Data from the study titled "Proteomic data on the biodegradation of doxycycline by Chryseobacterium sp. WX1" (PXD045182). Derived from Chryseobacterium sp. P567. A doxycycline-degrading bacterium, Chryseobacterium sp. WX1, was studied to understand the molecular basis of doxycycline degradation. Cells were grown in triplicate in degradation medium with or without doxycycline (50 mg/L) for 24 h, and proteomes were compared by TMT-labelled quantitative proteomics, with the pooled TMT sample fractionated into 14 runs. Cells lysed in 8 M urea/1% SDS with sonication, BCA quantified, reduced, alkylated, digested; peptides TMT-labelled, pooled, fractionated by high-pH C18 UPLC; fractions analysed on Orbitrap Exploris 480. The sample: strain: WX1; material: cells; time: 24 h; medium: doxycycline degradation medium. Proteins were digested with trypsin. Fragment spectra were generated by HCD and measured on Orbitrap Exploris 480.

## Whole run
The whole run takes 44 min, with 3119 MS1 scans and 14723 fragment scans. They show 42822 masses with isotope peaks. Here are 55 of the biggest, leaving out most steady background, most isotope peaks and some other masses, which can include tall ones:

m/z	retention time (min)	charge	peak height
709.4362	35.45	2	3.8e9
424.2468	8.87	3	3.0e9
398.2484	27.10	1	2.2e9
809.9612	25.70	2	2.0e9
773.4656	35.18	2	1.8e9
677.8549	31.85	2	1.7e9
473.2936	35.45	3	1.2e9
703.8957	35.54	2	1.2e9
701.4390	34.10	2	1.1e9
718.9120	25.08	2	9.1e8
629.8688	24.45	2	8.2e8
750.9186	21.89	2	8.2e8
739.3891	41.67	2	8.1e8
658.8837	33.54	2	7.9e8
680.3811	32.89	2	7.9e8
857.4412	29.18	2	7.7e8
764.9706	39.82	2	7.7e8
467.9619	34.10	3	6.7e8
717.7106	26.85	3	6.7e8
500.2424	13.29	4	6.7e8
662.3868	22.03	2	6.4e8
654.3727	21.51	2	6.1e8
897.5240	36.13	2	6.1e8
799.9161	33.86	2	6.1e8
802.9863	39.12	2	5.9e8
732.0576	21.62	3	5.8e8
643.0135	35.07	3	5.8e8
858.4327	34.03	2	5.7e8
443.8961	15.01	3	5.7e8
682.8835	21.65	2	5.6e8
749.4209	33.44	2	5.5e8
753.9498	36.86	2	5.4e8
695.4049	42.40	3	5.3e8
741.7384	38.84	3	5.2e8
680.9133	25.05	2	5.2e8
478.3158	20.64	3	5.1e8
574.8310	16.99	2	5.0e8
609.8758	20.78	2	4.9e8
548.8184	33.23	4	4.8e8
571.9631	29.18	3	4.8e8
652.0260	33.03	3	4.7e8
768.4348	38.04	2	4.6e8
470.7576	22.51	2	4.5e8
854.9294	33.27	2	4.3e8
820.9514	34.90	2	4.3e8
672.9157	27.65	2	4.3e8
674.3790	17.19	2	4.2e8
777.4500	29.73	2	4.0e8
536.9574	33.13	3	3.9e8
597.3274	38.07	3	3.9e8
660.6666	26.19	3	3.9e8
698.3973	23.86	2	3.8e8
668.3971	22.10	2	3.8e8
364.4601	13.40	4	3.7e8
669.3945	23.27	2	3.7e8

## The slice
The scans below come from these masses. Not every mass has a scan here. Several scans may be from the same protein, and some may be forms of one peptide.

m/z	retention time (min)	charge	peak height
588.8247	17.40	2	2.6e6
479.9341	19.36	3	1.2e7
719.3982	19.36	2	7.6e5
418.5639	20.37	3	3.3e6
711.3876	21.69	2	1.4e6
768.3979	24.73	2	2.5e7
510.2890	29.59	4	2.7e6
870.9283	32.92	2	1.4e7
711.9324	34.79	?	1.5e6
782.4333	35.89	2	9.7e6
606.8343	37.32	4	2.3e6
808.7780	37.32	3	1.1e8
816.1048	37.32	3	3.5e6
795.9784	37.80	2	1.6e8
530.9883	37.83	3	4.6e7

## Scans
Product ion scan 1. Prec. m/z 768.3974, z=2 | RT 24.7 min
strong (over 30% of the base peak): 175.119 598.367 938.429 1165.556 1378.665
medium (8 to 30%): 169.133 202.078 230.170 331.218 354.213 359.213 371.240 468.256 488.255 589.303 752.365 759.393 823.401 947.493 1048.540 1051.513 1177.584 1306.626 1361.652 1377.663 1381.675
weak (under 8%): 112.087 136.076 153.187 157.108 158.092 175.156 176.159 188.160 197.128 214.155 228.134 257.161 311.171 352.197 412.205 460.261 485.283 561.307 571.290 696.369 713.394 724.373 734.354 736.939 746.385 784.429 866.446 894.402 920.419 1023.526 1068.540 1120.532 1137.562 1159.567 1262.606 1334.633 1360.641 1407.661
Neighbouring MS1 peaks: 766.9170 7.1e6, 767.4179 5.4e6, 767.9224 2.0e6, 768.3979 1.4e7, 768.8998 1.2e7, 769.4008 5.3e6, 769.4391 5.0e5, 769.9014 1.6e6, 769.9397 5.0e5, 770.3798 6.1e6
Fragment ions: y1 at 175.119, y3 at 371.240, y4 at 485.283, y5 at 598.367, y6 at 713.394, y7 at 784.429, y8 at 947.493, y9 at 1048.540, y10 at 1177.584, b1 at 359.213, b2 at 488.255, b3 at 589.303, b4 at 752.365, b5 at 823.401, b6 at 938.429, b7 at 1051.513, b8 at 1165.556, b9 at 1262.606, y1-H2O at 157.108, y1-NH3 at 158.092, y2-NH3 at 257.161, y3-NH3 at 354.213, y4-NH3 at 468.256, y6-NH3 at 696.369, y10-H2O at 1159.567, b3-H2O at 571.290, b4-H2O at 734.354, b6-H2O at 920.419, a1 at 331.218, a2 at 460.261, a3 at 561.307, a4 at 724.373, a8 at 1137.562, prec-H2O++ at 759.393, int PV-CO at 169.133, int PV at 197.128, int IN at 228.134, int NPV at 311.171, Imm-R-NH3 at 112.087, Imm-Y at 136.076, tag ion at 230.170
Peptide: [TMT6plex]-EETYADINPVR - 0.99
From: tRNA-2-methylthio-N(6)-dimethylallyladenosine synthase (miaB, A0A411DPD6, Chryseobacterium indologenes)

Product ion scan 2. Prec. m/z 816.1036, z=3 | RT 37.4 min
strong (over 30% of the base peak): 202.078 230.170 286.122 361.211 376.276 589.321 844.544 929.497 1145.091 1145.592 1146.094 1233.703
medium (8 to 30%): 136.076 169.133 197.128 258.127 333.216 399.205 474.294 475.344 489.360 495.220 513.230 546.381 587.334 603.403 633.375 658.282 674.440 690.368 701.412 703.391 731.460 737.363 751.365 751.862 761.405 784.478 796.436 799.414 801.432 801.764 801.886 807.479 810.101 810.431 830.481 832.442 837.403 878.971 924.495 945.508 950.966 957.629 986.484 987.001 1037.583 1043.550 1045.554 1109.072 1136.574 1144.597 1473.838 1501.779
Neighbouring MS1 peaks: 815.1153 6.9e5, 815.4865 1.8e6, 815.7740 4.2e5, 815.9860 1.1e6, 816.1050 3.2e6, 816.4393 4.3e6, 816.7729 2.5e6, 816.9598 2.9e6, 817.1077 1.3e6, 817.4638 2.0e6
Fragment ions: y1 at 376.276, y2 at 475.344, y3 at 546.381, y5 at 674.440, y7 at 844.544, y12 at 1501.779, y15++ at 878.971, y16++ at 929.497, y17++ at 987.001, y18++ at 1043.550, b1 at 361.211, b2 at 474.294, b3 at 589.321, b4 at 690.368, b5 at 761.405, b6 at 832.442, a1 at 333.216, prec-H2O+++ at 810.101, prec-NH3+++ at 810.431, Imm-Y at 136.076, tag ion at 230.170
Peptide: [TMT6plex]-MIDTAAIYQNETAVGAAVK[TMT6plex] plus a sodium ion in place of a proton (+21.982 Da), site not determined - 0.90
From: a variant or close relative of Aldo/keto reductase (EU348_11610, A0A411DNB4, Chryseobacterium indologenes)

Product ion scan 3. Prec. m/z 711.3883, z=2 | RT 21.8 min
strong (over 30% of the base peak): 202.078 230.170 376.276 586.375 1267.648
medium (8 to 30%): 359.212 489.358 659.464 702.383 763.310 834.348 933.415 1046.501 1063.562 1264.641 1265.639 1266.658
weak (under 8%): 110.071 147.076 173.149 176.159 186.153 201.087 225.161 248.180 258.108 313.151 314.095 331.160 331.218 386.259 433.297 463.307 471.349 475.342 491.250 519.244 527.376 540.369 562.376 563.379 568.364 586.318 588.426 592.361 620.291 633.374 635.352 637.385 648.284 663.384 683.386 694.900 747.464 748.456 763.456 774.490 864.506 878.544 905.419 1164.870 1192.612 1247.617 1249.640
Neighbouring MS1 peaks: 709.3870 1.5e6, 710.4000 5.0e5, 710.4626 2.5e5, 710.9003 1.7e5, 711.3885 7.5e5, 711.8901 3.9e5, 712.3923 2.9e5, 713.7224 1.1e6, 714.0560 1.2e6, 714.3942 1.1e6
Fragment ions: y1 at 376.276, y2 at 489.358, y3 at 588.426, y4 at 659.464, y5 at 774.490, y7 at 1063.562, b1 at 359.212, b2 at 519.244, b3 at 648.284, b4 at 763.310, b5 at 834.348, b6 at 933.415, b7 at 1046.501, y2-H2O at 471.349, a1 at 331.218, a2 at 491.250, a3 at 620.291, a6 at 905.419, prec-H2O++ at 702.383, tag ion at 230.170
Peptide: [TMT6plex]-EC[Carbamidomethyl]EN[Deamidated]AVIK[TMT6plex] - 0.99
From: Aldo/keto reductase (EU348_11610, A0A411DNB4, Chryseobacterium indologenes)

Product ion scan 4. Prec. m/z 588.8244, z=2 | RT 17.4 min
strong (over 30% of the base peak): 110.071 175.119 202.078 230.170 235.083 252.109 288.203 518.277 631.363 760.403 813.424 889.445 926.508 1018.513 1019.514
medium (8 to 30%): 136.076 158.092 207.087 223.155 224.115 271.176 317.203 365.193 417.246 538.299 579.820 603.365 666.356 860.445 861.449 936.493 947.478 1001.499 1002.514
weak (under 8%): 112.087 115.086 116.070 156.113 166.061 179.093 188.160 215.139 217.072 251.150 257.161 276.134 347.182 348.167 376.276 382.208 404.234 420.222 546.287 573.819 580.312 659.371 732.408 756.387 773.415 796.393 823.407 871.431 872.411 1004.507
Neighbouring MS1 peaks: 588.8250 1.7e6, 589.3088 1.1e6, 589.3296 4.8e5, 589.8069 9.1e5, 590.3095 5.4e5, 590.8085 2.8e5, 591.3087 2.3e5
Fragment ions: y1 at 175.119, y2 at 288.203, y3 at 417.246, y4 at 546.287, y5 at 659.371, y6 at 773.415, y7 at 860.445, b1 at 317.203, b2 at 404.234, b3 at 518.277, b4 at 631.363, b5 at 760.403, b6 at 889.445, y1-NH3 at 158.092, y2-NH3 at 271.176, y6-NH3 at 756.387, b6-H2O at 871.431, a4 at 603.365, a5 at 732.408, a6 at 861.449, prec-H2O++ at 579.820, prec-NH3++ at 580.312, Imm-R-NH3 at 112.087, tag ion at 230.170
Peptide: [TMT6plex]-SSNIEEIR - 0.99
From: PF03932 family protein CutC (cutC, A0AAD0Z037, Chryseobacterium indologenes)

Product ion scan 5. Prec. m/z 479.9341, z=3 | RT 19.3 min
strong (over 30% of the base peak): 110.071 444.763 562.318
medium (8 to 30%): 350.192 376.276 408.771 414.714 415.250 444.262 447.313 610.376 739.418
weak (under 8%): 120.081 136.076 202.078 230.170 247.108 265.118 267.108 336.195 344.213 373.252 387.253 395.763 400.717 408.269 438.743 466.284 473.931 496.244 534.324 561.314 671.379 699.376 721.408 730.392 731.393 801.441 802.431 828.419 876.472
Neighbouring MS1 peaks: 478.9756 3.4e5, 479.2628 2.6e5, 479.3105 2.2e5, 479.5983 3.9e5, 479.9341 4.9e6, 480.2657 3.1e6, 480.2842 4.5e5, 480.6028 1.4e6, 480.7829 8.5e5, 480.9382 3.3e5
Fragment ions: y1 at 376.276, y2 at 447.313, y3 at 610.376, y4 at 739.418, y5 at 876.472, y5++ at 438.743, b1 at 344.213, b2 at 415.250, b3 at 562.318, b4 at 699.376, b4++ at 350.192, b5 at 828.419, b5++ at 414.714, b6++ at 496.244, y4-H2O at 721.408, a2 at 387.253, a3 at 534.324, a4 at 671.379, prec-H2O+++ at 473.931, int HE at 267.108, Imm-H at 110.071, Imm-F at 120.081, Imm-Y at 136.076, tag ion at 230.170
Peptide: [TMT6plex]-NAFHEYAK[TMT6plex] - 0.99
From: a variant or close relative of GH3 auxin-responsive promoter family protein (EU348_17485, A0A411DR66, Chryseobacterium indologenes)

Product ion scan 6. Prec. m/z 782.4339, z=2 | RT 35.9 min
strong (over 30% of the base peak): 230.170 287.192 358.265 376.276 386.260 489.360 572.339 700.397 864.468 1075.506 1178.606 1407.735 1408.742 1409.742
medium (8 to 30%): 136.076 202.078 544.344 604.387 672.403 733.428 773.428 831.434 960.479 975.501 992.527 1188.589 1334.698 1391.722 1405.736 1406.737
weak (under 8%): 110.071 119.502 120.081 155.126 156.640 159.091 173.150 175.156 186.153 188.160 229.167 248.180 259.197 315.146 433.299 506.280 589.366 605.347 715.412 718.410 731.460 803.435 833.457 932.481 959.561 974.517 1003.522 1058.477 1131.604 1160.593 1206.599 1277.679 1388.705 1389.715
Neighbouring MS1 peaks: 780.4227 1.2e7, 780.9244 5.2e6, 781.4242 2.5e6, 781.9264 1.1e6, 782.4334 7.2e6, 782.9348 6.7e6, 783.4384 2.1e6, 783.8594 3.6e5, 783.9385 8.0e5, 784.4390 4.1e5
Fragment ions: y1 at 376.276, y2 at 489.360, y3 at 604.387, y4 at 733.428, y5 at 864.468, y6 at 992.527, y7 at 1178.606, y8 at 1277.679, b1 at 287.192, b2 at 386.260, b3 at 572.339, b4 at 700.397, b5 at 831.434, b6 at 960.479, b7 at 1075.506, b8 at 1188.589, y4-H2O at 715.412, y6-H2O at 974.517, y6-NH3 at 975.501, y7-H2O at 1160.593, b7-NH3 at 1058.477, a1 at 259.197, a2 at 358.265, a3 at 544.344, a4 at 672.403, a6 at 932.481, prec-H2O++ at 773.428, int WQ at 315.146, Imm-W at 159.091, tag ion at 230.170
Peptide: [TMT6plex]-GVWQMEDLK[TMT6plex] - 0.99
From: Aldo/keto reductase (EU348_11610, A0A411DNB4, Chryseobacterium indologenes)

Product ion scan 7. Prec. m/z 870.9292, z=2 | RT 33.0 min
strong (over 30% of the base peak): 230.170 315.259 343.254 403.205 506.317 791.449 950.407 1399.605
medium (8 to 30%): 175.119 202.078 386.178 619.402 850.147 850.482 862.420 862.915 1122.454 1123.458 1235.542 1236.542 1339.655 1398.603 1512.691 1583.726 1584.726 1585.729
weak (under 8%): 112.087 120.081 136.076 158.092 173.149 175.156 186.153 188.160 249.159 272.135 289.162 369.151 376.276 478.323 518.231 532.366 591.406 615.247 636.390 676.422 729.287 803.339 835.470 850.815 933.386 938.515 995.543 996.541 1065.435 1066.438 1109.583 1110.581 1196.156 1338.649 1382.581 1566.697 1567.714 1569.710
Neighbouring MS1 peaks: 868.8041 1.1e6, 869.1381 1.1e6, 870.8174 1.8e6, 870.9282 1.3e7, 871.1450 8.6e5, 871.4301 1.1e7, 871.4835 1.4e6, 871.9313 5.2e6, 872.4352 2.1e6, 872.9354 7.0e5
Fragment ions: y1 at 175.119, y2 at 289.162, y3 at 403.205, y4 at 518.231, y7 at 803.339, y8 at 950.407, y9 at 1065.435, y10 at 1122.454, y11 at 1235.542, y12 at 1398.603, b1 at 343.254, b2 at 506.317, b3 at 619.402, b4 at 676.422, b5 at 791.449, b6 at 938.515, b7 at 995.543, b8 at 1109.583, b10 at 1338.649, y1-NH3 at 158.092, y2-NH3 at 272.135, y3-NH3 at 386.178, y5-NH3 at 615.247, y6-NH3 at 729.287, y8-NH3 at 933.386, a1 at 315.259, a2 at 478.323, a3 at 591.406, prec-NH3++ at 862.420, Imm-R-NH3 at 112.087, Imm-F at 120.081, Imm-Y at 136.076, tag ion at 230.170, prec-NH3++ isotope at 862.915, b7 isotope at 996.541, y9 isotope at 1066.438, b8 isotope at 1110.581, y10 isotope at 1123.458
Peptide: [TMT6plex]-IYIGDFGNNDNNR - 0.50 or [TMT6plex]-LYIGDFGNNDNNR - 0.50
From: SdiA-regulated family protein (EU348_14110, A0A411DPH9, Chryseobacterium indologenes)

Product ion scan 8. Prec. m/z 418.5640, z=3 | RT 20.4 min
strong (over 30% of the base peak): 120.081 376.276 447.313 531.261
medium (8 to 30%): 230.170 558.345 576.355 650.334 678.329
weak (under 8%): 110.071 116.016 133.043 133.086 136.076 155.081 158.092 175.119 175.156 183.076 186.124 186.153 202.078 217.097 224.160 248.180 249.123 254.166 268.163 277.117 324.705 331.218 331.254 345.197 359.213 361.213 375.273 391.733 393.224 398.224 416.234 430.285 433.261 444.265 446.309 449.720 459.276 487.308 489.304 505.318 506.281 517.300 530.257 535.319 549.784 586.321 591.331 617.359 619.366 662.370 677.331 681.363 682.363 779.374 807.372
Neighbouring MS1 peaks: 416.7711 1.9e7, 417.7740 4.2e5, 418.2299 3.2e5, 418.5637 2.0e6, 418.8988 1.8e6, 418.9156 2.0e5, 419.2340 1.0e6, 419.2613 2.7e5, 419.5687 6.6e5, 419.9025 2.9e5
Fragment ions: y1 at 376.276, y2 at 447.313, y2++ at 224.160, y3 at 576.355, b1 at 359.213, b2 at 416.234, b3 at 531.261, b4 at 678.329, b5 at 807.372, y2-NH3 at 430.285, y3-H2O at 558.345, b2-H2O at 398.224, a1 at 331.218, a4 at 650.334, a5 at 779.374, int FE-CO at 249.123, int FE at 277.117, Imm-F at 120.081, tag ion at 230.170
Peptide: [TMT6plex]-EGDFEAK[TMT6plex] - 0.85 or anything else - 0.15
From: SdiA-regulated family protein (EU348_14110, A0A411DPH9, Chryseobacterium indologenes)

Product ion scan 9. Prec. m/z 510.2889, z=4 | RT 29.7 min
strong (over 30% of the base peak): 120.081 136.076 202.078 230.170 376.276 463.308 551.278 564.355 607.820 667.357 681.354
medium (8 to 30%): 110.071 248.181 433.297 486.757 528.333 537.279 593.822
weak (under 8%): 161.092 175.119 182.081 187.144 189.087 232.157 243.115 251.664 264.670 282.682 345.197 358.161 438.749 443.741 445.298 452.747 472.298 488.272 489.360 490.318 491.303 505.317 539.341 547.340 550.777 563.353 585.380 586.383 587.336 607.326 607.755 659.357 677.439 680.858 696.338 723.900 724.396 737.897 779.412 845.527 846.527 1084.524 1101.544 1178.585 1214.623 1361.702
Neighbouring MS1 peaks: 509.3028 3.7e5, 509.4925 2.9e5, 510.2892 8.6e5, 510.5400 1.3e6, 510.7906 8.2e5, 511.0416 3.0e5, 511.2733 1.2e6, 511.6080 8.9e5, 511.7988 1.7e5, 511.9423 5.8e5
Fragment ions: y1 at 376.276, y2 at 463.308, y2++ at 232.157, y3 at 564.355, y3++ at 282.682, y4 at 677.439, b3 at 488.272, b4 at 587.336, b7++ at 486.757, b8 at 1101.544, b8++ at 551.278, b9 at 1214.623, b9++ at 607.820, b10 at 1361.702, b10++ at 681.354, b11++ at 737.897, y2-H2O at 445.298, b8-NH3 at 1084.524, b12-H2O++ at 779.412, int TS-CO at 161.092, int TS at 189.087, int DEL at 358.161, Imm-F at 120.081, tag ion at 230.170
Peptide: [TMT6plex]-NSGVNRDELFITSK[TMT6plex] - 0.99
From: Aldo/keto reductase (EU348_11610, A0A411DNB4, Chryseobacterium indologenes)

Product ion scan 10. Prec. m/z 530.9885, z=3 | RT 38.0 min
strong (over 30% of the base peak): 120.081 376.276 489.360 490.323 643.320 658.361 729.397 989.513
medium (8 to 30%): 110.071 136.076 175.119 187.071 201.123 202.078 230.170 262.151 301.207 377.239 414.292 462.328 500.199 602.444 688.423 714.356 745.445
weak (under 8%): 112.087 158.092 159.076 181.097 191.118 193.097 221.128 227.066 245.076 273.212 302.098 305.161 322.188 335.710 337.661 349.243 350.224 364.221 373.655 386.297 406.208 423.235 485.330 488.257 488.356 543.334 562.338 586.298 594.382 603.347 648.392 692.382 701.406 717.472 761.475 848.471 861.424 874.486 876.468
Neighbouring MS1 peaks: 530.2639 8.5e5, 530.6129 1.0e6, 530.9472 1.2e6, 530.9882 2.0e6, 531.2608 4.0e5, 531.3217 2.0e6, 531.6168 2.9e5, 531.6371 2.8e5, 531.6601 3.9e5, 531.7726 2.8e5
Fragment ions: y1 at 376.276, y2 at 489.360, y3 at 602.444, y4 at 717.472, b1 at 377.239, b2 at 490.323, b4 at 688.423, b5 at 745.445, b6 at 874.486, b7 at 989.513, a1 at 349.243, a2 at 462.328, int TG at 159.076, int GE at 187.071, int ED-H2O at 227.066, int ED at 245.076, int GED at 302.098, int PTGED at 500.199, Imm-F at 120.081, tag ion at 230.170
Peptide: [TMT6plex]-FIPTGEDIIK[TMT6plex] - 0.99
From: a variant or close relative of DEAD/DEAH box helicase (EU348_16960, A0A411DR08, Chryseobacterium indologenes)

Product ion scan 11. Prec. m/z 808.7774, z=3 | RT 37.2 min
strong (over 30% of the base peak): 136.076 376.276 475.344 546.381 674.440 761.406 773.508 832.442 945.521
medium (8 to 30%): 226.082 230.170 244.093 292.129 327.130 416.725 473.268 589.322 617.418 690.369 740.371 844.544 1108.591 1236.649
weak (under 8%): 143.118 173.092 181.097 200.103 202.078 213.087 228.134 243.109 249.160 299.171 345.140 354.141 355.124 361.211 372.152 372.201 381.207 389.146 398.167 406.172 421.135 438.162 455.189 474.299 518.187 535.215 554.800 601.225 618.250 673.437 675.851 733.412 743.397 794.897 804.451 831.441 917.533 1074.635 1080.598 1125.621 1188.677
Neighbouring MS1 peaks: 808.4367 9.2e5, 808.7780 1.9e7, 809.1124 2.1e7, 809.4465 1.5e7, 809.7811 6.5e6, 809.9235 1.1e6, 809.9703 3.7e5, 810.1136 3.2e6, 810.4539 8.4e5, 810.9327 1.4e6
Relative to scan 2, this peptide measures about 21.98 Da lighter. Recurring here: that scan's b4, b5, b6, y1, y2, y3, y5 and y7.
Fragment ions: y1 at 376.276, y2 at 475.344, y3 at 546.381, y4 at 617.418, y5 at 674.440, y6 at 773.508, y7 at 844.544, y9 at 1074.635, y10 at 1188.677, b1 at 361.211, b2 at 474.299, b3 at 589.322, b4 at 690.369, b5 at 761.406, b6 at 832.442, b7 at 945.521, b8 at 1108.591, b9 at 1236.649, b5-H2O at 743.397, a5 at 733.412, a6 at 804.451, a7 at 917.533, a8 at 1080.598, int TA at 173.092, int GAA at 200.103, int NE-H2O at 226.082, int AVG at 228.134, int QN at 243.109, int NE at 244.093, int YQ at 292.129, int AVGA at 299.171, int NET-H2O at 327.130, int NET at 345.140, int QNE-H2O at 354.141, int QNE at 372.152, int YQN at 406.172, int YQNE at 535.215, Imm-Y at 136.076, tag ion at 230.170
Peptide: [TMT6plex]-MIDTAAIYQNETAVGAAVK[TMT6plex] - 0.99
From: a variant or close relative of Aldo/keto reductase (EU348_11610, A0A411DNB4, Chryseobacterium indologenes)

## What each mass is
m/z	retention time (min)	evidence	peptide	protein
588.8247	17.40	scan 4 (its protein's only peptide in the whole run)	[TMT6plex]-SSNIEEIR	cutC (rests on one peptide)
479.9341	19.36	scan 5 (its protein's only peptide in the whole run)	[TMT6plex]-NAFHEYAK[TMT6plex]	a variant or close relative of GH3 auxin-responsive promoter family protein (A0A411DR66) (rests on one peptide)
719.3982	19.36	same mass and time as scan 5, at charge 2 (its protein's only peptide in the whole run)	[TMT6plex]-NAFHEYAK[TMT6plex]	a variant or close relative of GH3 auxin-responsive promoter family protein (A0A411DR66) (rests on one peptide)
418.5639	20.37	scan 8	[TMT6plex]-EGDFEAK[TMT6plex]	SdiA-regulated family protein (A0A411DPH9)
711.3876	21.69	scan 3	[TMT6plex]-EC[Carbamidomethyl]EN[Deamidated]AVIK[TMT6plex]	Aldo/keto reductase (A0A411DNB4)
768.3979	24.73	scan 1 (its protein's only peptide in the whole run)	[TMT6plex]-EETYADINPVR	miaB (rests on one peptide)
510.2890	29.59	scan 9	[TMT6plex]-NSGVNRDELFITSK[TMT6plex]	Aldo/keto reductase (A0A411DNB4)
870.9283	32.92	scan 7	[TMT6plex]-IYIGDFGNNDNNR (I or L uncertain)	SdiA-regulated family protein (A0A411DPH9)
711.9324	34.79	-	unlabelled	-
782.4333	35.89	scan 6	[TMT6plex]-GVWQMEDLK[TMT6plex]	Aldo/keto reductase (A0A411DNB4)
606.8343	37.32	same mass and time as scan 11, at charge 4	[TMT6plex]-MIDTAAIYQNETAVGAAVK[TMT6plex]	a variant or close relative of Aldo/keto reductase (A0A411DNB4)
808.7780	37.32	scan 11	[TMT6plex]-MIDTAAIYQNETAVGAAVK[TMT6plex]	a variant or close relative of Aldo/keto reductase (A0A411DNB4)
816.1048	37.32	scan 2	[TMT6plex]-MIDTAAIYQNETAVGAAVK[TMT6plex] with a sodium ion in place of a proton (+21.982 Da); the site is not settled	a variant or close relative of Aldo/keto reductase (A0A411DNB4)
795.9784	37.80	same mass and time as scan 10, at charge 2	[TMT6plex]-FIPTGEDIIK[TMT6plex]	a variant or close relative of DEAD/DEAH box helicase (A0A411DR08)
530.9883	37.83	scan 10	[TMT6plex]-FIPTGEDIIK[TMT6plex]	a variant or close relative of DEAD/DEAH box helicase (A0A411DR08)

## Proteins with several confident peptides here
- Scans 2, 3, 6, 9 and 11: 4 peptides of Aldo/keto reductase (EU348_11610, A0A411DNB4, Chryseobacterium indologenes) or of its close relatives.
- Scans 7 and 8: 2 peptides of SdiA-regulated family protein (EU348_14110, A0A411DPH9, Chryseobacterium indologenes). These scans cover residues 100-112 and 191-197 of its 290 residues.